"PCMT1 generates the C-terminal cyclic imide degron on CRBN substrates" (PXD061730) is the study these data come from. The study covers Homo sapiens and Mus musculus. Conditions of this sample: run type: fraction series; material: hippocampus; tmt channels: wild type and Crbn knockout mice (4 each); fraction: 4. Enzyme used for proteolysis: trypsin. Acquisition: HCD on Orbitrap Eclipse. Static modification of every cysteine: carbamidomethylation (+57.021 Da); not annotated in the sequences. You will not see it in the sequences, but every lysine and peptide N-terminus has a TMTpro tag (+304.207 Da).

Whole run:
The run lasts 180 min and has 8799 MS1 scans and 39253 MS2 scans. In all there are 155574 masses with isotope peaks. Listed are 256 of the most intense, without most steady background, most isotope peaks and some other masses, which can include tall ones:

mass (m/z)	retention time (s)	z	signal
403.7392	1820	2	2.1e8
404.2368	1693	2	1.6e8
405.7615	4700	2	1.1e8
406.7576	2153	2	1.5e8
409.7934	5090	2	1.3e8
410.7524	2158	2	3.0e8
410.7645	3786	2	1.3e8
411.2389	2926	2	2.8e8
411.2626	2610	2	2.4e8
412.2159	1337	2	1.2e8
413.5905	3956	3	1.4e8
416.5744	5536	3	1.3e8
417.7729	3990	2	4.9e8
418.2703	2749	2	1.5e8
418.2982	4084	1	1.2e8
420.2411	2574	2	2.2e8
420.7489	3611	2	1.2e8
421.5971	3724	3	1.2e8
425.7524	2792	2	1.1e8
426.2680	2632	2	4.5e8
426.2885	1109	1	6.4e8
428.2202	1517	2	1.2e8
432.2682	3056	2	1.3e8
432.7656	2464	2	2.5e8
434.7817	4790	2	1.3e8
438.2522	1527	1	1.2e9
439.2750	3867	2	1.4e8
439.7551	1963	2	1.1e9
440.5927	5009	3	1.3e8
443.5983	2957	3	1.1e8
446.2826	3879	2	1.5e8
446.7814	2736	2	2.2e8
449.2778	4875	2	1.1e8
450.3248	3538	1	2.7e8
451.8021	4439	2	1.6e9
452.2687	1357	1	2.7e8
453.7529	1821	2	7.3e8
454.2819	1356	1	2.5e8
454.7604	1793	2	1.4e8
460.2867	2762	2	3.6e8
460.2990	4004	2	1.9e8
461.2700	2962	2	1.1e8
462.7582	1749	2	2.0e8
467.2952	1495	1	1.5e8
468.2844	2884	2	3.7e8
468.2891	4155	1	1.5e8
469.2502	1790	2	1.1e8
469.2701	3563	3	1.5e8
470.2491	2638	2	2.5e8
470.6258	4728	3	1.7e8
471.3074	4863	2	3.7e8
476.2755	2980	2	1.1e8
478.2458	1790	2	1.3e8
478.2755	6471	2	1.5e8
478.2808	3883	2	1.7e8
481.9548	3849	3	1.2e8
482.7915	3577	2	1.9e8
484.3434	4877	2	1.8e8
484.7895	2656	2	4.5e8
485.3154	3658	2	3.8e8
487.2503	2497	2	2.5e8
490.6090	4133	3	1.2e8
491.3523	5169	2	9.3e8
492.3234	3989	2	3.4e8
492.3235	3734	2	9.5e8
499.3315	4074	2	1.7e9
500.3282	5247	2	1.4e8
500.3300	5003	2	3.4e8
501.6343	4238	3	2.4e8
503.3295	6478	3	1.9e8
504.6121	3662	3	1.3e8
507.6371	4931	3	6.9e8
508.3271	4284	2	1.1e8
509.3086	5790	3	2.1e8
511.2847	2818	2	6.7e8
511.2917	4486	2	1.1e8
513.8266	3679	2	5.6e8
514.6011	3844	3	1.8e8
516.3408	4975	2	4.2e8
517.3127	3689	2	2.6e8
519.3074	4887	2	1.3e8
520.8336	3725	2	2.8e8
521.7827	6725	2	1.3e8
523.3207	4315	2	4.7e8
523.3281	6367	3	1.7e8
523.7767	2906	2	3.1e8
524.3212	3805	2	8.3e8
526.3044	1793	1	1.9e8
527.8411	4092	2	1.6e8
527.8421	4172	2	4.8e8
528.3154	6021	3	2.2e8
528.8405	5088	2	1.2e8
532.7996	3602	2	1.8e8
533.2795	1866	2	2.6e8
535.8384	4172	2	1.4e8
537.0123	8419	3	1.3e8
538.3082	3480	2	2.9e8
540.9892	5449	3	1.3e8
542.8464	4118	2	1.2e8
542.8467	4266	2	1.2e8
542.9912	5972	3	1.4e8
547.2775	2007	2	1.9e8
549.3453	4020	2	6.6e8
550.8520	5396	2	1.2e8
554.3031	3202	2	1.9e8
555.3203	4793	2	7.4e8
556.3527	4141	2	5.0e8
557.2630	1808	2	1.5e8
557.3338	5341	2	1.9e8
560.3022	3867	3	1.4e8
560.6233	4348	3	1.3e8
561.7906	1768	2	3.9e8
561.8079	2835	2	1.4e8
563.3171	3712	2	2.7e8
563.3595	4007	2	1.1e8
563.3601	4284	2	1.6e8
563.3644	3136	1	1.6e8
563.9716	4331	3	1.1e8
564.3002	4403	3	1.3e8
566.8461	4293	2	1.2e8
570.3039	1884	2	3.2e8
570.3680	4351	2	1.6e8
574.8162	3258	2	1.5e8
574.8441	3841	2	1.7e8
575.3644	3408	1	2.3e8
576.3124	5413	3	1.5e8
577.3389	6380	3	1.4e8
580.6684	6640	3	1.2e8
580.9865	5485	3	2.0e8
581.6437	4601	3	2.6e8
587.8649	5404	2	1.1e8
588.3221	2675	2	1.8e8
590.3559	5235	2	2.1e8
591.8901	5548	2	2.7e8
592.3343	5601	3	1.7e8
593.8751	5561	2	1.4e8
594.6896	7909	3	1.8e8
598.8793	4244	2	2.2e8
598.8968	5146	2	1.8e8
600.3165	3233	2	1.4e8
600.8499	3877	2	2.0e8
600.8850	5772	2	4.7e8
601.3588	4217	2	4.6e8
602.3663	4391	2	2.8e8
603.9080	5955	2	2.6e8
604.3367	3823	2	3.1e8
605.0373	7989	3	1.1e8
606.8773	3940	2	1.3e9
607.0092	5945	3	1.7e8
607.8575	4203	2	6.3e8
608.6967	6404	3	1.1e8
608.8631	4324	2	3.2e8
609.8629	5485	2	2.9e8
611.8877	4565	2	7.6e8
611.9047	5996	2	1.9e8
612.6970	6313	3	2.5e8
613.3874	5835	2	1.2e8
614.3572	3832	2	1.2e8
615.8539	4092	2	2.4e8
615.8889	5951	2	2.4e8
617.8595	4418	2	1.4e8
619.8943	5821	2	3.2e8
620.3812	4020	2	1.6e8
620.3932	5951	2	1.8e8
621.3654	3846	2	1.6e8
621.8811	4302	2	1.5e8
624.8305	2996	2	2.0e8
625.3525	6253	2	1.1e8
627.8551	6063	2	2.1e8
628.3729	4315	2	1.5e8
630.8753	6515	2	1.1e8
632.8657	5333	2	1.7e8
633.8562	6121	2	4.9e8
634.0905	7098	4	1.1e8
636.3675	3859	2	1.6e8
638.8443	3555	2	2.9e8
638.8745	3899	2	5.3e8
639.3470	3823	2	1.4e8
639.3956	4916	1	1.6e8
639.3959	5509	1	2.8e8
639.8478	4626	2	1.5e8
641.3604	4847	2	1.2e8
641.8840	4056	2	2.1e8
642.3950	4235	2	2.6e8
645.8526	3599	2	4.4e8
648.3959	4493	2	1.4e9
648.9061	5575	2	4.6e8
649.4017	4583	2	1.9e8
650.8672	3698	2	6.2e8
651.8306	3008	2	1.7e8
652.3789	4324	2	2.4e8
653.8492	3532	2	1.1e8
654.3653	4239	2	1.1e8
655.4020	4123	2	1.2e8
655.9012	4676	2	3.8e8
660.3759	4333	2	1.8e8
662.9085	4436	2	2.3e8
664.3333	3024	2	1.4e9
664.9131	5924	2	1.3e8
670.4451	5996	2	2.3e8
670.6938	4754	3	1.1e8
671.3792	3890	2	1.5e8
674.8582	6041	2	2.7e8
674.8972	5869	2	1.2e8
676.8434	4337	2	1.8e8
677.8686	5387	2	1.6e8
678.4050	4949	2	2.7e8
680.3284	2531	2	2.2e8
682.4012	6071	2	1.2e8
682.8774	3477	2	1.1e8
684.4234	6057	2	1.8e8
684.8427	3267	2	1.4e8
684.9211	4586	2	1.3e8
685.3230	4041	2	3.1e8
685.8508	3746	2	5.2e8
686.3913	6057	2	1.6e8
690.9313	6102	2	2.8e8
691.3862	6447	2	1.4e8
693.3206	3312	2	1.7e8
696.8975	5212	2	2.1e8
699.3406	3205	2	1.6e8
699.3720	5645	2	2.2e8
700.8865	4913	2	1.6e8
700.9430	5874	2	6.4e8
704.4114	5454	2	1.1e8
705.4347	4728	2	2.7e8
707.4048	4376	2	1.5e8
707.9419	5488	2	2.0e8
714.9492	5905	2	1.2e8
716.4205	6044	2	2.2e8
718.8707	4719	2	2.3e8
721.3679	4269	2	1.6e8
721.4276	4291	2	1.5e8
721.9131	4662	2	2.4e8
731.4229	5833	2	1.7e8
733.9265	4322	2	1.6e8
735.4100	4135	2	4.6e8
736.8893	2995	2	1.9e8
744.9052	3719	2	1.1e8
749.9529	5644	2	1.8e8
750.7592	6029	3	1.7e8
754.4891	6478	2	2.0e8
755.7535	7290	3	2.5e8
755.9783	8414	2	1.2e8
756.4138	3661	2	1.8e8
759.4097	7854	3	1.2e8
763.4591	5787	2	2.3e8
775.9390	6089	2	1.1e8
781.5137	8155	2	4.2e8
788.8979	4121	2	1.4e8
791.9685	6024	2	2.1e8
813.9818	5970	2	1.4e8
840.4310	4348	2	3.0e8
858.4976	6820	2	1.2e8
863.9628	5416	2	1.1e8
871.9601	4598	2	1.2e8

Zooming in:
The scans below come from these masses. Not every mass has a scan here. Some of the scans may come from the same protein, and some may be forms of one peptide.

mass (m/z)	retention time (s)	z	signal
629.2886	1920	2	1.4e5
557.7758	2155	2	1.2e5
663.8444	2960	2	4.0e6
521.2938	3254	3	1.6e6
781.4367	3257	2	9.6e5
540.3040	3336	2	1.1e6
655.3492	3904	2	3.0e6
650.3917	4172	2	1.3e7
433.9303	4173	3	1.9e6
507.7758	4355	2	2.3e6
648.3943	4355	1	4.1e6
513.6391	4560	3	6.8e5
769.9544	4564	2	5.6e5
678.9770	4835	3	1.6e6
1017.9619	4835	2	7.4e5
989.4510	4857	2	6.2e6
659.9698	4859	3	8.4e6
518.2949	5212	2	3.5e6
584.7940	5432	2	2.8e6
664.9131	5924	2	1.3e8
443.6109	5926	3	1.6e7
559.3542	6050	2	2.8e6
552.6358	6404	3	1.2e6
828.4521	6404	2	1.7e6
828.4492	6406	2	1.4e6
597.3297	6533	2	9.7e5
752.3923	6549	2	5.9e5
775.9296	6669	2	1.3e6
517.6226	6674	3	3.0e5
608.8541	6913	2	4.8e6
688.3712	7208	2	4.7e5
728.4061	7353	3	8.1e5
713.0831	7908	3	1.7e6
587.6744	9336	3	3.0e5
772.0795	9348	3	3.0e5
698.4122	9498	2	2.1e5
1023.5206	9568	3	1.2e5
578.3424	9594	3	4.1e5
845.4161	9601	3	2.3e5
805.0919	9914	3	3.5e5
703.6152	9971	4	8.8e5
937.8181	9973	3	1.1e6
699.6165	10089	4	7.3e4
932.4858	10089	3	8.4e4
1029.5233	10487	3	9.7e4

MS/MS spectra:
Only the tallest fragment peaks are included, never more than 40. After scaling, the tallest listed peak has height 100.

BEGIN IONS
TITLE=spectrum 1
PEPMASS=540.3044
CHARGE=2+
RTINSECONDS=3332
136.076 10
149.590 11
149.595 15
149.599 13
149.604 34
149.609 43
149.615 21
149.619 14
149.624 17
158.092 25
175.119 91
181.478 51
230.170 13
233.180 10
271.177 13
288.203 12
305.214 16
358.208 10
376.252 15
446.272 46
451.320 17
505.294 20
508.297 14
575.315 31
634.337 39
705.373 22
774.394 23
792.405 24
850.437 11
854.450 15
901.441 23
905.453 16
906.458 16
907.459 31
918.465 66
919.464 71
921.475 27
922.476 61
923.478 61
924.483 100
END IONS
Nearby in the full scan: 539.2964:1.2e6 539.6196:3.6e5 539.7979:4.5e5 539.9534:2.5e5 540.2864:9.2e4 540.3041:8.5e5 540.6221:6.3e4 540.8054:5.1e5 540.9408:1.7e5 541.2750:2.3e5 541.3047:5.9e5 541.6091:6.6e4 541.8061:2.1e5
Peptide: AEEASLR (99%)
Protein: Rootletin (Crocc, Q8CJ40) (or a close relative)
Annotated peaks:
mz,ion
175.119,y1+
446.272,y4+
634.337,b3+
575.315,y5+
158.092,y1-NH3+
792.405,b5+
774.394,b5-H2O+
705.373,b4+
505.294,b2+
305.214,tag ion
376.252,b1+
271.177,y2-NH3+
288.203,y2+
358.208,y3-NH3+

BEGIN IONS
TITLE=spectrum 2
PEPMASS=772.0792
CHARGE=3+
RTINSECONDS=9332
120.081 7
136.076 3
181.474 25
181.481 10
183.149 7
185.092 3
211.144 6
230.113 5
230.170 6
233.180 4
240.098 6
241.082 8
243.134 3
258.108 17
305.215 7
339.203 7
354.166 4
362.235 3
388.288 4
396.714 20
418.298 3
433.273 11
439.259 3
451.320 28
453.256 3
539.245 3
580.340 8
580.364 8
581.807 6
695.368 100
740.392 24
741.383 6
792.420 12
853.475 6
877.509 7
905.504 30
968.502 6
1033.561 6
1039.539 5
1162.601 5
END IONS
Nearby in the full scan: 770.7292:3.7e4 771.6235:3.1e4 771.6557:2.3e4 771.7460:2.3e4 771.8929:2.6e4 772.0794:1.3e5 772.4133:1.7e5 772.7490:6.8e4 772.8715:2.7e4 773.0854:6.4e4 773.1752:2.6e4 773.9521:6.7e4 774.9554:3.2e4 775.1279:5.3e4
Peptide: GAFDPIQEIADICEK (99%)
Protein: Glutamate decarboxylase 1 (Gad1, P48318)
Annotated peaks:
mz,ion
695.368,b4+
905.504,b6+
451.320,y1+
740.392,y3+
258.108,internal QE
792.420,b5+
433.273,b2+
580.340,b3+
580.364,y2+
183.149,internal PI-CO
120.081,imm. F
877.509,a6+
339.203,internal PIQ
305.215,tag ion
240.098,internal QE-H2O
968.502,y5+
1033.561,b7+
853.475,y4+
211.144,internal PI
1039.539,y6+
1162.601,b8+
230.113,internal QE-CO
362.235,b1+
243.134,internal EI

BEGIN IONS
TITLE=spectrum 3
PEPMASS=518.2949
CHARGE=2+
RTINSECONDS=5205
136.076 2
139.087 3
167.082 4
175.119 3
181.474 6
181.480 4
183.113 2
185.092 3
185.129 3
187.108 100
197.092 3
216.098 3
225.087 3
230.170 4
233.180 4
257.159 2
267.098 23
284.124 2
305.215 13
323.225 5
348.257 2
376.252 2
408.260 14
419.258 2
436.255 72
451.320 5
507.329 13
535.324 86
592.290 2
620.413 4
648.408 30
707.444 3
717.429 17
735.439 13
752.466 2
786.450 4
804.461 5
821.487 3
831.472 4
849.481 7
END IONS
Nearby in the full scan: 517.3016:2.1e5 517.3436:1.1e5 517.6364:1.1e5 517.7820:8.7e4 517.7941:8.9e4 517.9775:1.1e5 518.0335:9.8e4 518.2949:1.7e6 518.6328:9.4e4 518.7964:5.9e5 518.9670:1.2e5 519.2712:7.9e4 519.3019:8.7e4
Peptide: MVISNPA (95%)
Protein: Glutamate decarboxylase 1 (Gad1, P48318) (or a close relative)
Annotated peaks:
mz,ion
187.108,y2+
535.324,b2+
436.255,b1+
648.408,b3+
717.429,b4-H2O+
408.260,a1+
735.439,b4+
507.329,a2+
305.215,tag ion
849.481,b5+
620.413,a3+
831.472,b5-H2O+
821.487,a5+
707.444,a4+
284.124,y3-NH3+

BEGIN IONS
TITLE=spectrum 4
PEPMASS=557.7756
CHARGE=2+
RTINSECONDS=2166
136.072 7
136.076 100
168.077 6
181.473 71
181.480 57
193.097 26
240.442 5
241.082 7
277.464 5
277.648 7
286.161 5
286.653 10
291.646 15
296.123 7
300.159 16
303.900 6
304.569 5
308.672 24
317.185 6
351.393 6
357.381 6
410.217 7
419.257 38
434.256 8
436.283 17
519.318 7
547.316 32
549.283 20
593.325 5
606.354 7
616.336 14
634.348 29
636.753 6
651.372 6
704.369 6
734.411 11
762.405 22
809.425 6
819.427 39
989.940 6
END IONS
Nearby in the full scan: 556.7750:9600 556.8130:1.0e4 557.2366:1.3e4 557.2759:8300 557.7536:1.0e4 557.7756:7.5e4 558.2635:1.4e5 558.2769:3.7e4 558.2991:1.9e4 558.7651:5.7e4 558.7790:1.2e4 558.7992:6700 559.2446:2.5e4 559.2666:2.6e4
Peptide: NQSQGYN (95%)
Protein: Heterogeneous nuclear ribonucleoprotein U (Hnrnpu, Q8VEK3)
Annotated peaks:
mz,ion
136.076,imm. Y
819.427,b5+
419.257,b1+
547.316,b2+
634.348,b3+
762.405,b4+
616.336,b3-H2O+
734.411,a4+
606.354,a3+
296.123,y2+
519.318,a2+

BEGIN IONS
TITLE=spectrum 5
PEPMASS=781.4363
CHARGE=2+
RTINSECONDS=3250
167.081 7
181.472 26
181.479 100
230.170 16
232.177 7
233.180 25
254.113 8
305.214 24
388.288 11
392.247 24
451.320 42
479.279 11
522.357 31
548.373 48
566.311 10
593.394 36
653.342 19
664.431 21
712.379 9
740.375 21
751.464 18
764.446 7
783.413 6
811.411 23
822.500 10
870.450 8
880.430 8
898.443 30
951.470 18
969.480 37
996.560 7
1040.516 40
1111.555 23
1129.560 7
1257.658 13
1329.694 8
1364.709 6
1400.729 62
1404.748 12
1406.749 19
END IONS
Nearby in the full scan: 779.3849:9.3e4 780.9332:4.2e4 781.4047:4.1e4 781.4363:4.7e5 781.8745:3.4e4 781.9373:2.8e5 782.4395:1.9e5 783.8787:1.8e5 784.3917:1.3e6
Peptide: SSSSSASAAAK (99%)
Protein: Hydroxyacyl-coenzyme A dehydrogenase, mitochondrial (Hadh, Q61425)
Annotated peaks:
mz,ion
451.320,y1+
1040.516,b9+
969.480,b8+
593.394,y3+
522.357,y2+
898.443,b7+
305.214,tag ion
392.247,b1+
811.411,b6+
1111.555,b10+
664.431,y4+
740.375,b5+
653.342,b4+
951.470,b8-H2O+
751.464,y5+
479.279,b2+
822.500,y6+
566.311,b3+
712.379,a5+
880.430,b7-H2O+
870.450,a7+
996.560,y8+
783.413,a6+

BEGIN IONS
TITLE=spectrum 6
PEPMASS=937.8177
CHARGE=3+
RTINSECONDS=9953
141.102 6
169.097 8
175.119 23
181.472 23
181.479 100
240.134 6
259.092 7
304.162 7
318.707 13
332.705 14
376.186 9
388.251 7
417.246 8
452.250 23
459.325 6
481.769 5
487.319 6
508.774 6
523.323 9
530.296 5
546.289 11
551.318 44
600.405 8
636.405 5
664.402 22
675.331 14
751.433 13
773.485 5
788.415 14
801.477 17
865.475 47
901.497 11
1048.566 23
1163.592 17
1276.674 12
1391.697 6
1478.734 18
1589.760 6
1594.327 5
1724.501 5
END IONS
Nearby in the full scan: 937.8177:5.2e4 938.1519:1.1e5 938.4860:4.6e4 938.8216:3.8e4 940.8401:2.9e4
Peptide: M(ox)VISNPAATQSDIDFLIEEIER (99%)
Protein: Glutamate decarboxylase 1 (Gad1, P48318)
Annotated peaks:
mz,ion
865.475,b5+
551.318,b2+
175.119,y1+
452.250,b1+
1048.566,y8+
664.402,b3+
1478.734,y12+
801.477,b5-CH4SO+
1163.592,y9+
788.415,y6+
675.331,y5+
751.433,b4+
1276.674,y10+
901.497,y7+
546.289,y4+
523.323,a2+
376.186,internal IDF
169.097,internal PA
600.405,b3-CH4SO+
417.246,y3+
259.092,internal EE
304.162,y2+
141.102,internal PA-CO
487.319,b2-CH4SO+
1589.760,y13-NH3+
1391.697,y11+
240.134,internal PAA
636.405,a3+

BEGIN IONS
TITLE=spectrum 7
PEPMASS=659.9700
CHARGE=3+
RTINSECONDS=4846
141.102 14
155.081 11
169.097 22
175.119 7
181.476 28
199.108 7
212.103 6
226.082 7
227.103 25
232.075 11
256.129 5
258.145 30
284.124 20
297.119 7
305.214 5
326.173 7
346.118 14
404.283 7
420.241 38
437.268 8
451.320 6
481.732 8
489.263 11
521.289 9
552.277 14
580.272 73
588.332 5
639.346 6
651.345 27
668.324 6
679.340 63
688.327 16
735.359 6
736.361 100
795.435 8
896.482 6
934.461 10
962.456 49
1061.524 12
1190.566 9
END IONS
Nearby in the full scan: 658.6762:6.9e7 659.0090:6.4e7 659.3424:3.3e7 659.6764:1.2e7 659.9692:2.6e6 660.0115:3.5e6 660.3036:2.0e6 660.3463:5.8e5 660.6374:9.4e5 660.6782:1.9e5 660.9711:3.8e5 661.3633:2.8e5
Peptide: DCVGPEVENACANPAA (99%)
Protein: Phosphoglycerate kinase 1 (Pgk1, P09411)
Annotated peaks:
mz,ion
736.361,b4+
580.272,b2+
679.340,b3+
962.456,b6+
420.241,b1+
258.145,y3+
651.345,a3+
227.103,internal PE
169.097,internal PA
284.124,internal GPE
552.277,a2+
346.118,internal NAC
141.102,internal PA-CO
1061.524,b7+
155.081,internal GP
232.075,internal AC
934.461,a6+
1190.566,b8+
199.108,internal PE-CO
326.173,internal PEV
212.103,internal NP
305.214,tag ion

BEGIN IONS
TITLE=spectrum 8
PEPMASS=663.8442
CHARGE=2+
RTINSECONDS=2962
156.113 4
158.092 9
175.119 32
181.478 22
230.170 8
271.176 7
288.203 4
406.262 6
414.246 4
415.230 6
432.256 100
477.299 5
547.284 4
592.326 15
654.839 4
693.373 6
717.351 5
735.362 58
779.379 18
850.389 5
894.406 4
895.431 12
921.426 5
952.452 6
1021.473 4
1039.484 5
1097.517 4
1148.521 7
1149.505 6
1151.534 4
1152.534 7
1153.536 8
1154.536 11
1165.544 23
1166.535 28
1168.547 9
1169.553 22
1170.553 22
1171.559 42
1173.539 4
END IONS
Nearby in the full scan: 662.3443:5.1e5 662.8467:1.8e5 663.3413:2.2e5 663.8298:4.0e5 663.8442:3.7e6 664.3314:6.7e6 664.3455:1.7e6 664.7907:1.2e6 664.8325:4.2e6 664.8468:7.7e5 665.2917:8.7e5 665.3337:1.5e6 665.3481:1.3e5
Peptide: TADTSDGSLR (99%)
Protein: Rootletin (Crocc, Q8CJ40)
Annotated peaks:
mz,ion
432.256,y4+
735.362,y7+
175.119,y1+
592.326,b3+
895.431,b6+
158.092,y1-NH3+
271.176,y2-NH3+
952.452,b7+
406.262,b1+
693.373,b4+
415.230,y4-NH3+
1039.484,b8+
477.299,b2+
850.389,y8+
921.426,y9+
717.351,y7-H2O+
288.203,y2+
414.246,y4-H2O+
547.284,y5+
1021.473,b8-H2O+
654.839,p-H2O++

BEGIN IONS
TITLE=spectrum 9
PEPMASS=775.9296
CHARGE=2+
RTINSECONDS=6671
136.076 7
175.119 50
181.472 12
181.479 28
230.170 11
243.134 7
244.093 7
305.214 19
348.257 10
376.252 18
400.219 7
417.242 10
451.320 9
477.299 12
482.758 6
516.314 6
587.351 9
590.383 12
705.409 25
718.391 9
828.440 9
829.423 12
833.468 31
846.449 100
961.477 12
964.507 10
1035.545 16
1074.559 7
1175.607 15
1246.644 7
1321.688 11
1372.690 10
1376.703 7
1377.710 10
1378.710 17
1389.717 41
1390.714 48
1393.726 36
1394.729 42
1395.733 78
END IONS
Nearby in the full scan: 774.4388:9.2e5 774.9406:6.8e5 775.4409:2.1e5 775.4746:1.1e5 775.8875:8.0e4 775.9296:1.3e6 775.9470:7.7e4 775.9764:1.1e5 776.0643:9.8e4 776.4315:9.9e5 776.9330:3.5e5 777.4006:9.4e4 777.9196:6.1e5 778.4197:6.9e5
Peptide: ATLDQMAVLER (99%)
Protein: Rootletin (Crocc, Q8CJ40)
Annotated peaks:
mz,ion
846.449,y7+
175.119,y1+
833.468,b5+
705.409,b4+
305.214,tag ion
376.252,b1+
1035.545,b7+
1175.607,y10+
590.383,b3+
961.477,y8+
477.299,b2+
829.423,y7-NH3+
348.257,a1+
964.507,b6+
417.242,y3+
828.440,y7-H2O+
718.391,y6+
587.351,y5+
244.093,internal DQ
1074.559,y9+
243.134,internal LE
400.219,y3-NH3+
516.314,y4+

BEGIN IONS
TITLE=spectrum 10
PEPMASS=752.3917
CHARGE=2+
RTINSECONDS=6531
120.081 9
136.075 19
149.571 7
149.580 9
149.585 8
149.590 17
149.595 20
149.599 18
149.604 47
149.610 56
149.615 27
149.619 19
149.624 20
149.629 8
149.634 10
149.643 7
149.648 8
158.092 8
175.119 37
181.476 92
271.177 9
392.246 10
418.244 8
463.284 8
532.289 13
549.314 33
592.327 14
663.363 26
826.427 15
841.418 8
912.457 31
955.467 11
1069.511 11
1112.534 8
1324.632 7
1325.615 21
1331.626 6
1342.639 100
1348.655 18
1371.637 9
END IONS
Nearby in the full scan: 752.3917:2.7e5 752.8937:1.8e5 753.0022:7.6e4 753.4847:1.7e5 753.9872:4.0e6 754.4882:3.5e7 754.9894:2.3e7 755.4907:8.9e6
Peptide: SAEAYENFLR (99%)
Protein: Paired amphipathic helix protein Sin3a (Sin3a, Q60520)
Annotated peaks:
mz,ion
175.119,y1+
549.314,y4+
912.457,y7+
663.363,b4+
136.075,imm. Y
826.427,b5+
592.327,b3+
532.289,y4-NH3+
955.467,b6+
1069.511,b7+
392.246,b1+
120.081,imm. F
271.177,y2-NH3+
841.418,y6+
1112.534,y9+
418.244,y3-NH3+
158.092,y1-NH3+
463.284,b2+

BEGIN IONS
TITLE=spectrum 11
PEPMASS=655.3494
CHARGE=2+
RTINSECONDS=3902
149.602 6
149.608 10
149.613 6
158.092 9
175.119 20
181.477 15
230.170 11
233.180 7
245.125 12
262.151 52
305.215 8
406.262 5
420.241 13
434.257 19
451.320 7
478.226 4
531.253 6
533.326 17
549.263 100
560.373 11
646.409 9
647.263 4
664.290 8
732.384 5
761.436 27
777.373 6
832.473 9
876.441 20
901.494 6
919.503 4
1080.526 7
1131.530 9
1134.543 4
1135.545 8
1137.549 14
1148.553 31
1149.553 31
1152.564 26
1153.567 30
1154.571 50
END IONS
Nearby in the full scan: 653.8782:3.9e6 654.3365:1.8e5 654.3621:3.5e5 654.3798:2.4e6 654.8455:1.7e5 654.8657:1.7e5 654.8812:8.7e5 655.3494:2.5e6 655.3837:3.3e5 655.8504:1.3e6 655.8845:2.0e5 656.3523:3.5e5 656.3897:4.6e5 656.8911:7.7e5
Peptide: EVLDASESR (99%)
Protein: Rootletin (Crocc, Q8CJ40)
Annotated peaks:
mz,ion
549.263,y5+
262.151,y2+
761.436,b4+
876.441,y8+
175.119,y1+
434.257,b1+
533.326,b2+
245.125,y2-NH3+
158.092,y1-NH3+
646.409,b3+
832.473,b5+
305.215,tag ion
664.290,y6+
531.253,y5-H2O+
901.494,b6-H2O+
777.373,y7+
406.262,a1+
919.503,b6+
478.226,y4+
647.263,y6-NH3+

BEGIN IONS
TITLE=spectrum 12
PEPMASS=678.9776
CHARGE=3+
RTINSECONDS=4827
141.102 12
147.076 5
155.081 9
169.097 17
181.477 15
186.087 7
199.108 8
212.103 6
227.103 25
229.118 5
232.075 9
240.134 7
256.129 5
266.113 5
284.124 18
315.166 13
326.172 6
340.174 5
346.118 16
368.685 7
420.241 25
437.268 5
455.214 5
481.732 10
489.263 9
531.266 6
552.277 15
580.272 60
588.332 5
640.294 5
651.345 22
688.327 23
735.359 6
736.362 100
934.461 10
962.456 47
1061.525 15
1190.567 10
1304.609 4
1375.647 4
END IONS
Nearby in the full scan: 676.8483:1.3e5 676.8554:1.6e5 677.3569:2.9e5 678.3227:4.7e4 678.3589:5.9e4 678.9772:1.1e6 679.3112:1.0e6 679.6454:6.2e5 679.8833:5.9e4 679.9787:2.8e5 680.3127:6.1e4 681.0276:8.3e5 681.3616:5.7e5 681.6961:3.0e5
Compared with scan 7, the neutral mass is about 57.02 Da heavier. The peaks in common include that scan's b1+, b2+, b4+, b6+, b7+ and b8+. Moved by the same mass: scan 7's y3+ to 315.166 (y4+ here).
Peptide: DCVGPEVENACANPAAG (99%)
Protein: Phosphoglycerate kinase 1 (Pgk1, P09411)
Annotated peaks:
mz,ion
736.362,b4+
580.272,b2+
962.456,b6+
227.103,internal PE
420.241,b1+
651.345,a3+
284.124,internal GPE
169.097,internal PA
346.118,internal NAC
552.277,a2+
1061.525,b7+
315.166,y4+
141.102,internal PA-CO
934.461,a6+
1190.567,b8+
232.075,internal AC
155.081,internal GP
199.108,internal PE-CO
186.087,internal NA
240.134,internal PAA
326.172,internal PEV
212.103,internal NP
455.214,internal PEVE
229.118,internal EV
266.113,internal GPE-H2O
147.076,y2+
640.294,internal PEVENA
1375.647,b10+
1304.609,b9+

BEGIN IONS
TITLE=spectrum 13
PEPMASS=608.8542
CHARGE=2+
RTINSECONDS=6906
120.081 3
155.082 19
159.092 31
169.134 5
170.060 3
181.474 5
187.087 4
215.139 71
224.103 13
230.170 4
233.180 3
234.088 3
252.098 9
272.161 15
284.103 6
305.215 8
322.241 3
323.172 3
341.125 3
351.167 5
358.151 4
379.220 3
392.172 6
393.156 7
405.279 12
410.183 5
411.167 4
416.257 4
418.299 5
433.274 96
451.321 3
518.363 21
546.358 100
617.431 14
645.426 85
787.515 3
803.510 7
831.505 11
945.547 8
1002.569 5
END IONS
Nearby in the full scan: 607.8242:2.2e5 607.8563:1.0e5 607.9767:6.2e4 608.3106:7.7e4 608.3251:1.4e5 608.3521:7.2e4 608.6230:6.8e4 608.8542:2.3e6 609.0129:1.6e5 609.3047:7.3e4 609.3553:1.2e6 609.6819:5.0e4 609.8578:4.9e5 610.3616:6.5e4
Peptide: QIVWNGPV (98%)
Protein: Phosphoglycerate kinase 1 (Pgk1, P09411)
Annotated peaks:
mz,ion
546.358,b2+
433.274,b1+
645.426,b3+
215.139,y2+
159.092,imm. W
518.363,a2+
155.082,internal GP
272.161,y3+
617.431,a3+
405.279,a1+
831.505,b4+
945.547,b5+
305.215,tag ion
803.510,a4+
1002.569,b6+
358.151,internal WNG

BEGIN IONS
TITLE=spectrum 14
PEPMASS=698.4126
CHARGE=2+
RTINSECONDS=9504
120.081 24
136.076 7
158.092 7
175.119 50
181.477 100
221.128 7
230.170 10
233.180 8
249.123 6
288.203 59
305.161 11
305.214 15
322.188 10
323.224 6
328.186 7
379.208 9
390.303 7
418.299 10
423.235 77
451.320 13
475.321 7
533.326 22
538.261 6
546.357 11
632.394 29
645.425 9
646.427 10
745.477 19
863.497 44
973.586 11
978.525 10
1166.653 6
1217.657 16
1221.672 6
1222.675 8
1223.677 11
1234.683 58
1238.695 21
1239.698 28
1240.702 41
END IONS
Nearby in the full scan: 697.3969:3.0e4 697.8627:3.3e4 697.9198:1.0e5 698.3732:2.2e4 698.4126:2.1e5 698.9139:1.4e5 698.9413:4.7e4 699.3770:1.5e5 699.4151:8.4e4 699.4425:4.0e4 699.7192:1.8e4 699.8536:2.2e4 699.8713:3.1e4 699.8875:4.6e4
Peptide: IDVLLDTFR (99%)
Protein: Activating signal cointegrator 1 complex subunit 1 (Ascc1, Q9D8Z1)
Annotated peaks:
mz,ion
423.235,y3+
175.119,y1+
863.497,y7+
632.394,b3+
120.081,imm. F
533.326,b2+
745.477,b4+
305.214,tag ion
973.586,b6+
305.161,y2-NH3+
978.525,y8+
322.188,y2+
418.299,b1+
158.092,y1-NH3+
390.303,a1+
328.186,internal DVL
221.128,internal TF-CO
249.123,internal TF
538.261,y4+

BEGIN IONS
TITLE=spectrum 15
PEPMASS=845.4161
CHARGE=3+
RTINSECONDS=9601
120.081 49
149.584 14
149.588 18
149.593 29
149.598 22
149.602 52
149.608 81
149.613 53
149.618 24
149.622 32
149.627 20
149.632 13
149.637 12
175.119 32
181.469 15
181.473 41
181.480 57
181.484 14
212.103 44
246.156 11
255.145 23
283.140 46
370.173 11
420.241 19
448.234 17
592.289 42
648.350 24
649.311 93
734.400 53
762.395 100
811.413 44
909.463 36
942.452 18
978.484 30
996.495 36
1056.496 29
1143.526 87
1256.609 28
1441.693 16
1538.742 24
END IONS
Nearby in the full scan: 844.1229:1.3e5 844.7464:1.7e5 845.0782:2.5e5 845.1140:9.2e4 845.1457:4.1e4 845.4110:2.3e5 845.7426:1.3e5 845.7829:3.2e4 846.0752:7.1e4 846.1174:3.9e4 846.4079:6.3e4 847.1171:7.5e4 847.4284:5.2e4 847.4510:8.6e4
Peptide: DGDGIFSPGGAISNMYSIMAAR (99%)
Protein: Glutamate decarboxylase 1 (Gad1, P48318)
Annotated peaks:
mz,ion
762.395,b5+
649.311,b4+
1143.526,y10+
734.400,a5+
120.081,imm. F
283.140,internal PGGA
811.413,y7+
212.103,internal PGG
592.289,b3+
909.463,b6+
996.495,b7+
175.119,y1+
978.484,b7-H2O+
1056.496,y9+
1256.609,y11+
648.350,y6+
1538.742,y15+
420.241,b1+
942.452,y8+
448.234,y4+
1441.693,y14+
246.156,y2+

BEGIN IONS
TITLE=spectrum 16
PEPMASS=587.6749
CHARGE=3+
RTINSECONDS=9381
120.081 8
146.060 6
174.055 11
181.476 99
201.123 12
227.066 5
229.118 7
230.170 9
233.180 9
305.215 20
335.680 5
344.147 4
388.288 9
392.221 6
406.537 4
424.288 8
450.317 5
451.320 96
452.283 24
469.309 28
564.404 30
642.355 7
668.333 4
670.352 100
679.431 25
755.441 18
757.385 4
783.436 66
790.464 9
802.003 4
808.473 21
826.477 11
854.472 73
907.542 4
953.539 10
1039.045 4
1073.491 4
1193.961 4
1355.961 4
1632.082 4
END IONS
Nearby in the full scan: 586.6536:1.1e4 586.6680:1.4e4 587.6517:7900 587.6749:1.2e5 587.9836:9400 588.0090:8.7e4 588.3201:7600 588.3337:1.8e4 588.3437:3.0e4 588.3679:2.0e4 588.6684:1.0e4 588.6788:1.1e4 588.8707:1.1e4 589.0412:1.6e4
Peptide: FW(diox)LAVEDLK (90%)
Protein: Regulator of G-protein signaling 7 (Rgs7, O54829)
Annotated peaks:
mz,ion
670.352,b2+
451.320,y1+
854.472,b4+
783.436,b3+
564.404,y2+
679.431,y3+
452.283,b1+
808.473,y4+
305.215,tag ion
755.441,a3+
201.123,internal VE-CO
826.477,a4+
953.539,b5+
790.464,y4-H2O+
120.081,imm. F
424.288,a1+
642.355,a2+
229.118,internal VE
907.542,y5+
344.147,internal VED

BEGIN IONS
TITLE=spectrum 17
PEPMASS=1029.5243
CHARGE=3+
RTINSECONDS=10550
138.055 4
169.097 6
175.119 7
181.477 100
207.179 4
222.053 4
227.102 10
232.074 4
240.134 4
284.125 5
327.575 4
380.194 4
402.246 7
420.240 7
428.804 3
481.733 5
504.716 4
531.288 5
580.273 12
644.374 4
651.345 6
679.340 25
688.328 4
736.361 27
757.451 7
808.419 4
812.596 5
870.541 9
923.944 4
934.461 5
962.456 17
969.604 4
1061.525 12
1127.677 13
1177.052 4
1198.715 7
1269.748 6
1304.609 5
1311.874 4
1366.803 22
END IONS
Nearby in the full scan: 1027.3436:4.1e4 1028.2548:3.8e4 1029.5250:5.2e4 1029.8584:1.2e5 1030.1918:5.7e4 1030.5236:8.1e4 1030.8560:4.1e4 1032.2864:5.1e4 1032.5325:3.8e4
Compared with scan 12, this peptide measures about 1051.64 Da heavier. Shared peaks include that scan's b1+, b2+, b4+, b6+, b7+ and b9+. Shifted by that mass: that scan's y2+ to 1198.715 (y11+ here), y4+ to 1366.803 (y13+ here).
Peptide: DCVGPEVENACANPAAGTVILLENLR (99%)
Protein: Phosphoglycerate kinase 1 (Pgk1, P09411)
Annotated peaks:
mz,ion
736.361,b4+
679.340,b3+
1366.803,y13+
962.456,b6+
1127.677,y10+
580.273,b2+
1061.525,b7+
227.102,internal PE
870.541,y7+
420.240,b1+
1198.715,y11+
175.119,y1+
402.246,y3+
757.451,y6+
169.097,internal PA
1269.748,y12+
651.345,a3+
1304.609,b9+
531.288,y4+
284.125,internal GPE
934.461,a6+
644.374,y5+
240.134,internal PAA
969.604,y8+
232.074,internal AC

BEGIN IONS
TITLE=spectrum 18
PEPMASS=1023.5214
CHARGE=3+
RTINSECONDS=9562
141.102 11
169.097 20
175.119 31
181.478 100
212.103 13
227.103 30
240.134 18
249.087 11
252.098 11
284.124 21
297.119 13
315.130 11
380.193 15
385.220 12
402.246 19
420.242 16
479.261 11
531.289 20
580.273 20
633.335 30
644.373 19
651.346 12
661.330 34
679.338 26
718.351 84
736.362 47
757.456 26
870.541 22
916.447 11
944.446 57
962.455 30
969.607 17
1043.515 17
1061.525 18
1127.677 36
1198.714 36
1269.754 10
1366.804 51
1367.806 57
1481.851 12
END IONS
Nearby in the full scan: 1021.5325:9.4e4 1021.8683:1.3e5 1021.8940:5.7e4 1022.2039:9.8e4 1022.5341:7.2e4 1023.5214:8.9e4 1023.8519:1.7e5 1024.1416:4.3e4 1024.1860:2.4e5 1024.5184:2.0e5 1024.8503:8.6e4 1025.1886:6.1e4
Peptide: no peptide assigned

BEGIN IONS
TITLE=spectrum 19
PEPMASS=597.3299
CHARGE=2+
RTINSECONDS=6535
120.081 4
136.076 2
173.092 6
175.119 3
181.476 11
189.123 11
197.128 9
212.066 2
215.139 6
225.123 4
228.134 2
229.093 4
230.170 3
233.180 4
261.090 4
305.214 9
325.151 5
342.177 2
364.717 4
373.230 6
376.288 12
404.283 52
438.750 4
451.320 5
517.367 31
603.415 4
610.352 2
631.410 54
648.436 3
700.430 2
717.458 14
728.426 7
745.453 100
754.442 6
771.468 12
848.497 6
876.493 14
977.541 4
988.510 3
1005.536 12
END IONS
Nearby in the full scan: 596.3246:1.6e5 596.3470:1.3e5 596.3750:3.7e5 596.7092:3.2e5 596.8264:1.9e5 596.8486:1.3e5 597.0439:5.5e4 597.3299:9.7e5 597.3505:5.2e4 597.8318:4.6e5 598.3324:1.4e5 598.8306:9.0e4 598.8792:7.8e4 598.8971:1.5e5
Peptide: VLNNMEIG (99%)
Protein: Phosphoglycerate kinase 1 (Pgk1, P09411) (or a close relative)
Annotated peaks:
mz,ion
745.453,b4+
631.410,b3+
404.283,b1+
517.367,b2+
876.493,b5+
717.458,a4+
1005.536,b6+
376.288,a1+
189.123,y2+
305.214,tag ion
728.426,b4-NH3+
848.497,a5+
261.090,internal ME
977.541,a6+
229.093,internal NN
603.415,a3+
988.510,b6-NH3+
228.134,internal LN
342.177,internal LNN

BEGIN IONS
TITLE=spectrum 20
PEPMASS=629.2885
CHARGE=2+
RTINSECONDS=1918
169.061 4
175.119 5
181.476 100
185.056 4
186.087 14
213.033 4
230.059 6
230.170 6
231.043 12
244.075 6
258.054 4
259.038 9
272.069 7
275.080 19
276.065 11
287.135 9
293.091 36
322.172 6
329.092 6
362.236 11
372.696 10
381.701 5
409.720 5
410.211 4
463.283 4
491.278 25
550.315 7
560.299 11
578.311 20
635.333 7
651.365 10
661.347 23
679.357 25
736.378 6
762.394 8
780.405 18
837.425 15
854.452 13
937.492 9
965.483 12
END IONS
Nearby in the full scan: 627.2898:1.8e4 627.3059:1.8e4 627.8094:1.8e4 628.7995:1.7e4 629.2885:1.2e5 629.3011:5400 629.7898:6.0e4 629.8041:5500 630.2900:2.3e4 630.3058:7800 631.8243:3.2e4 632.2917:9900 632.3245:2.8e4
Peptide: GESTTGQCN (99%)
Protein: Junctional cadherin 5-associated protein (Jcad, Q5DTX6)
Annotated peaks:
mz,ion
293.091,y2+
679.357,b4+
491.278,b2+
661.347,b4-H2O+
578.311,b3+
275.080,y2-H2O+
780.405,b5+
837.425,b6+
186.087,internal GQ
965.483,b7+
362.236,b1+
560.299,b3-H2O+
276.065,y2-NH3+
651.365,a4+
287.135,internal TGQ
937.492,a7+
762.394,b5-H2O+
550.315,a3+
463.283,a2+

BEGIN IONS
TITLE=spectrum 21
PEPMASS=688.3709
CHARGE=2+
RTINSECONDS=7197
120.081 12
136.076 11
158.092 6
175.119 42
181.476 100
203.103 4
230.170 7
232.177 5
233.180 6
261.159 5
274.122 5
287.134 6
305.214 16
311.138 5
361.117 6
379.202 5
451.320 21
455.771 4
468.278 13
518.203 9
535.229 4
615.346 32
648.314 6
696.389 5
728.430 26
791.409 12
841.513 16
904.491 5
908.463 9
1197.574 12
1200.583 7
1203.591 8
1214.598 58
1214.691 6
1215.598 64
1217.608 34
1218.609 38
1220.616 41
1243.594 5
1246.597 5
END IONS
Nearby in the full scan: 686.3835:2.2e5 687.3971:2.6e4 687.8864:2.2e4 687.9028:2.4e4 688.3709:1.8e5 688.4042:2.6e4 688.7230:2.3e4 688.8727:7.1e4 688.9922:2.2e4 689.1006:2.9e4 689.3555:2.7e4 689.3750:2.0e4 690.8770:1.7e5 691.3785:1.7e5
Peptide: YFLLCAER (99%)
Protein: Trafficking kinesin-binding protein 1 (Trak1, Q6PD31)
Annotated peaks:
mz,ion
175.119,y1+
615.346,b2+
728.430,b3+
841.513,b4+
305.214,tag ion
468.278,b1+
120.081,imm. F
136.076,imm. Y
518.203,y4-NH3+
908.463,y7+
361.117,internal CAE
158.092,y1-NH3+
648.314,y5+
287.134,y2-NH3+
535.229,y4+

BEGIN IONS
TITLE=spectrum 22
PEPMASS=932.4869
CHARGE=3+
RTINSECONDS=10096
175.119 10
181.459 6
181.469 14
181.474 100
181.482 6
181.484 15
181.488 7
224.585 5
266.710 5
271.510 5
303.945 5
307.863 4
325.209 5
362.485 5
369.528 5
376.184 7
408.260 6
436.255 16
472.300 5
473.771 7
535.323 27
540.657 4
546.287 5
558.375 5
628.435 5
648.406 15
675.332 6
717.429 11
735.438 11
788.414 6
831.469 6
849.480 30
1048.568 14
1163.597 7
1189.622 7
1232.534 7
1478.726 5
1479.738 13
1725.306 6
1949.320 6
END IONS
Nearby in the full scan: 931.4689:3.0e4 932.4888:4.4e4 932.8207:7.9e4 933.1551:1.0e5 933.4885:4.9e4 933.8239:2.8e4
Against scan 6, the neutral mass is about 15.99 Da lighter. Shared peaks include that scan's y1+, y4+, y5+, y6+, y8+, y9+ and y12+. Shifted by that mass: scan 6's b1+ to 436.255, b2+ to 535.323, b3+ to 648.406, b4+ to 735.438, b5+ to 849.480.
Peptide: MVISNPAATQSDIDFLIEEIER (99%)
Protein: Glutamate decarboxylase 1 (Gad1, P48318)
Annotated peaks:
mz,ion
849.480,b5+
535.323,b2+
436.255,b1+
648.406,b3+
1048.568,y8+
735.438,b4+
717.429,b4-H2O+
175.119,y1+
376.184,internal IDF
1163.597,y9+
831.469,b5-H2O+
675.332,y5+
408.260,a1+
788.414,y6+
1478.726,y12+
546.287,y4+

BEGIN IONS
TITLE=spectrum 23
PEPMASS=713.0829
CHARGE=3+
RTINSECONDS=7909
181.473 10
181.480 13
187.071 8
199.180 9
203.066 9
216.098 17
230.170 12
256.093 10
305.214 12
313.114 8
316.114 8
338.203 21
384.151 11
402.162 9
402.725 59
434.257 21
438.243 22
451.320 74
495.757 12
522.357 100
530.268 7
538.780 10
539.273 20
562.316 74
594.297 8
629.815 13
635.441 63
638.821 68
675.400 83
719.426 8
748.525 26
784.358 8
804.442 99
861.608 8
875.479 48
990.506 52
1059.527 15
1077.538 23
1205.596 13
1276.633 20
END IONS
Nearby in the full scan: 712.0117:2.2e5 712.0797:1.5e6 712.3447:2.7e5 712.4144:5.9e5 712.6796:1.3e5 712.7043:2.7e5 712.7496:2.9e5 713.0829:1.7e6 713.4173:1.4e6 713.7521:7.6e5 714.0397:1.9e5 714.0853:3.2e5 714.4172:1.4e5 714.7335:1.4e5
Peptide: EQLEADSQALLLAK (99%)
Protein: Rootletin (Crocc, Q8CJ40)
Annotated peaks:
mz,ion
522.357,y2+
804.442,b4+
675.400,b3+
451.320,y1+
562.316,b2+
635.441,y3+
990.506,b6+
875.479,b5+
748.525,y4+
1077.538,b7+
434.257,b1+
1276.633,b9+
216.098,internal SQ
1059.527,b7-H2O+
1205.596,b8+
305.214,tag ion
203.066,internal DS
402.162,internal ADSQ
861.608,y5+
316.114,internal EAD
187.071,internal AD

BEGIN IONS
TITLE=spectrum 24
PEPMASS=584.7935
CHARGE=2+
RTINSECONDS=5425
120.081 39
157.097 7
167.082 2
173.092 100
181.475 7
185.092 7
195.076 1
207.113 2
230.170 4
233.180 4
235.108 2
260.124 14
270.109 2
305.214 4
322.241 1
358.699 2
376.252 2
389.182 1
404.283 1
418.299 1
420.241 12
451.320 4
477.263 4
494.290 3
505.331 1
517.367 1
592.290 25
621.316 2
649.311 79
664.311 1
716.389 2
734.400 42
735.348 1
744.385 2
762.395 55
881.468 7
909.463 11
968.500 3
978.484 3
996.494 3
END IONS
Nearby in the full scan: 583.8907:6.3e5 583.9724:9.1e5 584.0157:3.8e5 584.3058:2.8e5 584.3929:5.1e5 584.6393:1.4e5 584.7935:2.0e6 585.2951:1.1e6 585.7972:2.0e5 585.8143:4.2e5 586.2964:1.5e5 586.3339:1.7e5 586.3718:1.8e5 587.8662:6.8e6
Against scan 15, the neutral mass is about 1365.65 Da lighter. The peaks in common include that scan's b1+, b3+, b4+, b5+, b6+ and b7+. Moved by the same mass: that scan's y15+ to 173.092 (y2+ here).
Peptide: DGDGIFSPG (99%)
Protein: Glutamate decarboxylase 1 (Gad1, P48318)
Annotated peaks:
mz,ion
173.092,y2+
649.311,b4+
762.395,b5+
734.400,a5+
120.081,imm. F
592.290,b3+
260.124,y3+
420.241,b1+
909.463,b6+
157.097,internal SP-CO
185.092,internal SP
881.468,a6+
305.214,tag ion
477.263,b2+
968.500,a7+
978.484,b7-H2O+
996.494,b7+
207.113,internal FS-CO
235.108,internal FS
621.316,a4+
744.385,b5-H2O+
167.082,internal SP-H2O
389.182,y4-H2O+

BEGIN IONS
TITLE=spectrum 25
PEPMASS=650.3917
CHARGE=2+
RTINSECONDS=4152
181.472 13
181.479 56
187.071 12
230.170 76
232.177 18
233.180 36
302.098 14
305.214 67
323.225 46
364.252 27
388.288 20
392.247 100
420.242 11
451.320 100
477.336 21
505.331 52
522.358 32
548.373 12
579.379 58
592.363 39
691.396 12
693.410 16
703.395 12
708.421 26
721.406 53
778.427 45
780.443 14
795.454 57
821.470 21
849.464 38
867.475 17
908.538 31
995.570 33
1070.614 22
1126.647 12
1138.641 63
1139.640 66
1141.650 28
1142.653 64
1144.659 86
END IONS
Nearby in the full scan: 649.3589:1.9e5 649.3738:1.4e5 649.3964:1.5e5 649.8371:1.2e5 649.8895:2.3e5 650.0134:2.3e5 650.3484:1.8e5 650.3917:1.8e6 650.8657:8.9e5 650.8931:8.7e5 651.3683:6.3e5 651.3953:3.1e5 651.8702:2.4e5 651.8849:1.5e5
Peptide: SLSEGAK (99%)
Protein: Rootletin (Crocc, Q8CJ40)
Annotated peaks:
mz,ion
451.320,y1+
392.247,b1+
305.214,tag ion
579.379,y3+
795.454,y5+
721.406,b4+
505.331,b2+
778.427,b5+
592.363,b3+
849.464,b6+
522.358,y2+
908.538,y6+
364.252,a1+
708.421,y4+
821.470,a6+
477.336,a2+
693.410,a4+
703.395,b4-H2O+
187.071,internal EG
691.396,y4-NH3+

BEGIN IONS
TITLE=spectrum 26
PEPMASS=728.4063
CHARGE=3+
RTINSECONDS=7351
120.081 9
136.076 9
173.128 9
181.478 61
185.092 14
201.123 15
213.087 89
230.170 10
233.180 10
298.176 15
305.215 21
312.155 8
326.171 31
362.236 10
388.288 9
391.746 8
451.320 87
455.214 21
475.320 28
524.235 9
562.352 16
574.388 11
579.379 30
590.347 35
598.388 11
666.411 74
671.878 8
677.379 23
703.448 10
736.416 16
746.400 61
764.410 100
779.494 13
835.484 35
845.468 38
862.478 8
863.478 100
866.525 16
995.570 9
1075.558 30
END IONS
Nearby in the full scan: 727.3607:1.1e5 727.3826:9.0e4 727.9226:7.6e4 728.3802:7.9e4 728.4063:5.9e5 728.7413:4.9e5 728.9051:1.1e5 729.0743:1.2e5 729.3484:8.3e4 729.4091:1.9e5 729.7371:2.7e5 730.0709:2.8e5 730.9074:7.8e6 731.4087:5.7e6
Peptide: GIDSSVPDIESLSQK (99%)
Protein: Remodeling and spacing factor 1 (Rsf1, E9PWW9)
Annotated peaks:
mz,ion
764.410,b5+
863.478,b6+
213.087,internal PD
451.320,y1+
666.411,y3+
746.400,b5-H2O+
845.468,b6-H2O+
590.347,b3+
835.484,a6+
326.171,internal PDI
1075.558,b8+
579.379,y2+
475.320,b2+
677.379,b4+
455.214,internal PDIE
305.215,tag ion
866.525,y5+
562.352,a3+
736.416,a5+
201.123,internal SL
185.092,internal PD-CO
779.494,y4+
362.236,b1+
173.128,internal SL-CO
995.570,y6+
312.155,internal VPD

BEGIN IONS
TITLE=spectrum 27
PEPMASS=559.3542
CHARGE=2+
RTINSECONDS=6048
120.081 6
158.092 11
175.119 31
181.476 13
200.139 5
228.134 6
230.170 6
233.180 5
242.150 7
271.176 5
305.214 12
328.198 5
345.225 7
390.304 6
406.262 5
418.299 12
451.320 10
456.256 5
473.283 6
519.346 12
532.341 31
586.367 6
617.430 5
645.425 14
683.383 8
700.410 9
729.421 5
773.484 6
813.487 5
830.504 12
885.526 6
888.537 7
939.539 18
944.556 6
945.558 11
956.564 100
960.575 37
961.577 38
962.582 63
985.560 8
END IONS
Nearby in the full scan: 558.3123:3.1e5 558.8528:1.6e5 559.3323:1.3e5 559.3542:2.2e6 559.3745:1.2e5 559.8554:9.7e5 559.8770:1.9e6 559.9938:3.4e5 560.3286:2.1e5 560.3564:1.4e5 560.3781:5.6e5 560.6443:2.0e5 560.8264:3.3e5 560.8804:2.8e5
Peptide: LNLQGLR (99%)
Protein: Protein FAM234B (Fam234b, Q8BYI8)
Annotated peaks:
mz,ion
532.341,b2+
175.119,y1+
645.425,b3+
305.214,tag ion
418.299,b1+
830.504,b5+
158.092,y1-NH3+
700.410,y6+
683.383,y6-NH3+
345.225,y3+
586.367,y5+
773.484,b4+
473.283,y4+
390.304,a1+
617.430,a3+
456.256,y4-NH3+
271.176,y2-NH3+
328.198,y3-NH3+

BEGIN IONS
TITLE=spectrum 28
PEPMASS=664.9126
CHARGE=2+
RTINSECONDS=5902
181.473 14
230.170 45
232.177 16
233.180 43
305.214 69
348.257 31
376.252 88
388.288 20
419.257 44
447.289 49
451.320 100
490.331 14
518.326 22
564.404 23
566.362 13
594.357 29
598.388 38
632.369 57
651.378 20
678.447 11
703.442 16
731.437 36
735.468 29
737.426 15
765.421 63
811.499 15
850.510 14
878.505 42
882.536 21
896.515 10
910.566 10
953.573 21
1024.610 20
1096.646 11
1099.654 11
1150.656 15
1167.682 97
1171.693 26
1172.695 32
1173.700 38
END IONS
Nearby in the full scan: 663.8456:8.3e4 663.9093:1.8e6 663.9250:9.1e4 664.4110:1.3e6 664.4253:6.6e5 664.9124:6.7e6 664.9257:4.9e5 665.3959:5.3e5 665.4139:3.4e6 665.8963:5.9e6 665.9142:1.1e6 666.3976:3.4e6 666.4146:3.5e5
Peptide: AAFGNIK (99%)
Protein: Protein EFR3 homolog B (Efr3b, Q6ZQ18)
Annotated peaks:
mz,ion
451.320,y1+
376.252,b1+
305.214,tag ion
765.421,b5+
447.289,b2+
878.505,b6+
348.257,a1+
735.468,y4+
594.357,b3+
564.404,y2+
882.536,y5+
953.573,y6+
651.378,b4+
737.426,a5+
850.510,a6+
566.362,a3+
678.447,y3+

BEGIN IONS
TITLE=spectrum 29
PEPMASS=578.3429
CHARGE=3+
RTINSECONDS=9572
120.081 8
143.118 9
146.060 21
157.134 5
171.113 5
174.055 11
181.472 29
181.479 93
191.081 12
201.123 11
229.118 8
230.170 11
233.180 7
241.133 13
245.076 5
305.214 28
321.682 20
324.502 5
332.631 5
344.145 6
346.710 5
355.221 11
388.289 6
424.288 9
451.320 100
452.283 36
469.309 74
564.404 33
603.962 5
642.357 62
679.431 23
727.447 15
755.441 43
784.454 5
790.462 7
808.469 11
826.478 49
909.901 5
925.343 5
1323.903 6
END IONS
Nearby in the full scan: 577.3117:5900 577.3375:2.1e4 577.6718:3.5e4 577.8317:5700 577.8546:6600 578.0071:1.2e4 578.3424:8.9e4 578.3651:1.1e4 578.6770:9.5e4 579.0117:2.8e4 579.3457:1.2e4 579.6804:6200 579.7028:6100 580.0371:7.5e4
Compared with scan 16, the neutral mass is about 28.00 Da lighter. Recurring here: that scan's b1+, y1+, y2+, y3+ and y4+. Shifted by that mass: that scan's b2+ to 642.357, b3+ to 755.441, b4+ to 826.478.
Peptide: FW(kyn)LAVEDLK (90%)
Protein: Regulator of G-protein signaling 7 (Rgs7, O54829)
Annotated peaks:
mz,ion
451.320,y1+
642.357,b2+
826.478,b4+
755.441,b3+
452.283,b1+
564.404,y2+
305.214,tag ion
679.431,y3+
727.447,a3+
808.469,y4+
201.123,internal VE-CO
143.118,internal AV-CO
424.288,a1+
229.118,internal VE
120.081,imm. F
790.462,y4-H2O+
344.145,internal VED
171.113,internal AV
245.076,internal ED

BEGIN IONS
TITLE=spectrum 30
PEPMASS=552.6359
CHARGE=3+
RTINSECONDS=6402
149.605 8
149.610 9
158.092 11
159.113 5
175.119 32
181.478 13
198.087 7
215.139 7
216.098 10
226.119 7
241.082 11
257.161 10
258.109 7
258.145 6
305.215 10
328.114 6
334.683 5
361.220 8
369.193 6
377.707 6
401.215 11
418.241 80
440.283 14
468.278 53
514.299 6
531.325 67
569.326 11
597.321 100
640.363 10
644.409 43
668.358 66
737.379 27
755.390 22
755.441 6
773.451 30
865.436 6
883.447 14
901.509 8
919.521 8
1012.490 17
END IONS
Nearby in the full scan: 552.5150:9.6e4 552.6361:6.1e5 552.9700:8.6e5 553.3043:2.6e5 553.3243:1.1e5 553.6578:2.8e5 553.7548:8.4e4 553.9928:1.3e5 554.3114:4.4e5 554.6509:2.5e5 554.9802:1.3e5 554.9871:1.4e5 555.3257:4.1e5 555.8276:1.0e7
Peptide: YEASQELLGSVR (99%)
Protein: Rootletin (Crocc, Q8CJ40)
Annotated peaks:
mz,ion
597.321,b2+
418.241,y4+
531.325,y5+
668.358,b3+
468.278,b1+
644.409,y6+
175.119,y1+
773.451,y7+
737.379,b4-H2O+
755.390,b4+
1012.490,b6+
883.447,b5+
440.283,a1+
569.326,a2+
158.092,y1-NH3+
401.215,y4-NH3+
257.161,y2-NH3+
305.215,tag ion
216.098,internal SQ
640.363,a3+
901.509,y8+
361.220,y3+
258.109,internal QE
198.087,internal SQ-H2O
755.441,y7-H2O+
514.299,y5-NH3+
258.145,internal LGS
865.436,b5-H2O+

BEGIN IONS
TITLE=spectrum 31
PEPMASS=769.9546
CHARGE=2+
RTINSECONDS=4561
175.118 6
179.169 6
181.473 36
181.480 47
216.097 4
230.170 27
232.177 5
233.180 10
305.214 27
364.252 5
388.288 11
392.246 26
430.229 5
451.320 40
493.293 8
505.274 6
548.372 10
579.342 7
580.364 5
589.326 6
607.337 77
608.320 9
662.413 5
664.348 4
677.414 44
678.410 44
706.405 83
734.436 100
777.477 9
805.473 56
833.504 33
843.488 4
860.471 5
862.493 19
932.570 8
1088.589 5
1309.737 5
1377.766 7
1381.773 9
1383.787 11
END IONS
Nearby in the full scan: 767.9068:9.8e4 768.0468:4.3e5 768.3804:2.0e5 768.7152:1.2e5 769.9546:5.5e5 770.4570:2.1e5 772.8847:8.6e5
Peptide: STNVVGPEK (99%)
Protein: Junctional cadherin 5-associated protein (Jcad, Q5DTX6)
Annotated peaks:
mz,ion
734.436,y4+
706.405,b4+
607.337,b3+
805.473,b5+
678.410,a4+
677.414,y3+
451.320,y1+
833.504,y5+
305.214,tag ion
392.246,b1+
862.493,b6+
777.477,a5+
932.570,y6+
493.293,b2+
579.342,a3+
589.326,b3-H2O+
580.364,y2+
364.252,a1+
1088.589,b8+
216.097,internal TN

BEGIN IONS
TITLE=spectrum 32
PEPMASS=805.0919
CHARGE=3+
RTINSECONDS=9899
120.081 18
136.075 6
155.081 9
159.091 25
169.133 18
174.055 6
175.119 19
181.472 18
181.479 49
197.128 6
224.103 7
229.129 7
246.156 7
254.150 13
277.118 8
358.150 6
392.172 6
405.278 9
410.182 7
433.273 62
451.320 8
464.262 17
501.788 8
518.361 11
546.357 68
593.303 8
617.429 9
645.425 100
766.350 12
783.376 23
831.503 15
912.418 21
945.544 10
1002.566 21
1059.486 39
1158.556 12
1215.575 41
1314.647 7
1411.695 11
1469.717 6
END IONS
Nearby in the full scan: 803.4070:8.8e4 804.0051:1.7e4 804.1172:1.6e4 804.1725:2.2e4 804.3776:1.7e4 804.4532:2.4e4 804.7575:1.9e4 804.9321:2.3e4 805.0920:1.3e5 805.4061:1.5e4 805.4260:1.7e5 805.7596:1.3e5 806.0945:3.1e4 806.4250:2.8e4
Relative to scan 13, the neutral mass is about 1196.56 Da heavier. The peaks in common include scan 13's b1+, b2+, b3+, b4+, b5+ and b6+. Shifted by that mass: that scan's y2+ to 1411.695 (y12+ here).
Peptide: QIVWNGPVGVFEW(kyn)EAFAR (90%)
Protein: Phosphoglycerate kinase 1 (Pgk1, P09411)
Annotated peaks:
mz,ion
645.425,b3+
546.357,b2+
433.273,b1+
1215.575,y10+
1059.486,y8+
159.091,imm. W
783.376,y6+
912.418,y7+
1002.566,b6+
175.119,y1+
120.081,imm. F
169.133,internal PV-CO
464.262,y4+
831.503,b4+
254.150,internal GPV
1158.556,y9+
766.350,y6-NH3+
518.361,a2+
1411.695,y12+
945.544,b5+
617.429,a3+
155.081,internal GP
405.278,a1+
277.118,internal FE
593.303,y5+
1314.647,y11+
246.156,y2+
229.129,y2-NH3+
197.128,internal PV
358.150,internal WNG

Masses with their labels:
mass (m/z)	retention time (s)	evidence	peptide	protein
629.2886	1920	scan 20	GESTTGQCN	Jcad
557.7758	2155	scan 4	NQSQGYN	Hnrnpu
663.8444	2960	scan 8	TADTSDGSLR	Crocc
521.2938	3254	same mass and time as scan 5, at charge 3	SSSSSASAAAK	Hadh
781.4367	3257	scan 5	SSSSSASAAAK	Hadh
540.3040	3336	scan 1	AEEASLR	Crocc (or a close relative)
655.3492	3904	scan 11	EVLDASESR	Crocc
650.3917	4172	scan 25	SLSEGAK	Crocc
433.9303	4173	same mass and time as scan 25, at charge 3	SLSEGAK	Crocc
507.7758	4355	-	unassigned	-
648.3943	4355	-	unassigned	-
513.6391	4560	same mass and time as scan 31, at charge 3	STNVVGPEK	Jcad
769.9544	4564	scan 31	STNVVGPEK	Jcad
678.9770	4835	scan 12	DCVGPEVENACANPAAG	Pgk1
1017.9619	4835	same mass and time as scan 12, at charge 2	DCVGPEVENACANPAAG	Pgk1
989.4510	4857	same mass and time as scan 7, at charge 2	DCVGPEVENACANPAA	Pgk1
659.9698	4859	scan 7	DCVGPEVENACANPAA	Pgk1
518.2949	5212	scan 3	MVISNPA	Gad1 (or a close relative)
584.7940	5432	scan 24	DGDGIFSPG	Gad1
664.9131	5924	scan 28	AAFGNIK	Efr3b
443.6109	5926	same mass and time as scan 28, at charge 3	AAFGNIK	Efr3b
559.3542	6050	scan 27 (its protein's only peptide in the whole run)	LNLQGLR	Fam234b (rests on one peptide)
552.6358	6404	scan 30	YEASQELLGSVR	Crocc
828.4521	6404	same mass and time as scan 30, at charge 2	YEASQELLGSVR	Crocc
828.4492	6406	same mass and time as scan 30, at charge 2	YEASQELLGSVR	Crocc
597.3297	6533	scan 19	VLNNMEIG	Pgk1 (or a close relative)
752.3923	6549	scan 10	SAEAYENFLR	Sin3a
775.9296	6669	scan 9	ATLDQMAVLER	Crocc
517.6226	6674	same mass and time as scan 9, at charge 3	ATLDQMAVLER	Crocc
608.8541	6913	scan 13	QIVWNGPV	Pgk1
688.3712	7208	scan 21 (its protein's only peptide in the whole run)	YFLLCAER	Trak1 (rests on one peptide)
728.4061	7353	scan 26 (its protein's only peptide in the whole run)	GIDSSVPDIESLSQK	Rsf1 (rests on one peptide)
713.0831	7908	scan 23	EQLEADSQALLLAK	Crocc
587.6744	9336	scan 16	FW(diox)LAVEDLK	Rgs7
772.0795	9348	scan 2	GAFDPIQEIADICEK	Gad1
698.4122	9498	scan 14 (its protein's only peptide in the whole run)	IDVLLDTFR	Ascc1 (rests on one peptide)
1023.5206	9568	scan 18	unassigned	-
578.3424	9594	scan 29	FW(kyn)LAVEDLK	Rgs7
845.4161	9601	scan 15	DGDGIFSPGGAISNMYSIMAAR	Gad1
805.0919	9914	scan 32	QIVWNGPVGVFEW(kyn)EAFAR	Pgk1
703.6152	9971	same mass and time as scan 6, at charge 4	M(ox)VISNPAATQSDIDFLIEEIER	Gad1
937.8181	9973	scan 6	M(ox)VISNPAATQSDIDFLIEEIER	Gad1
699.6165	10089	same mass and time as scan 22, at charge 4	MVISNPAATQSDIDFLIEEIER	Gad1
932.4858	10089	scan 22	MVISNPAATQSDIDFLIEEIER	Gad1
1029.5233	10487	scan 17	DCVGPEVENACANPAAGTVILLENLR	Pgk1

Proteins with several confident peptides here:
- Scans 1, 8, 9, 11, 23, 25 and 30: 7 peptides of Rootletin (Crocc, Q8CJ40). These scans cover residues 478-487, 543-554, 730-736, 929-942, 1205-1211, 1590-1600 and 1635-1643 of its 2009 residues. 1 of the peptides could also come from a close relative.
- Scans 2, 3, 6, 15, 22 and 24: 5 peptides of Glutamate decarboxylase 1 (Gad1, P48318). These scans cover residues 242-263, 350-364 and 567-588 of its 593 residues. 1 of the peptides could also come from a close relative.
- Scans 7, 12, 13, 17, 19 and 32: 6 peptides of Phosphoglycerate kinase 1 (Pgk1, P09411). These scans cover residues 98-123, 247-254 and 333-350 of its 417 residues. 1 of the peptides could also come from a close relative.
- Scans 20 and 31: 2 peptides of Junctional cadherin 5-associated protein (Jcad, Q5DTX6). These scans cover residues 797-805 and 1190-1198 of its 1320 residues.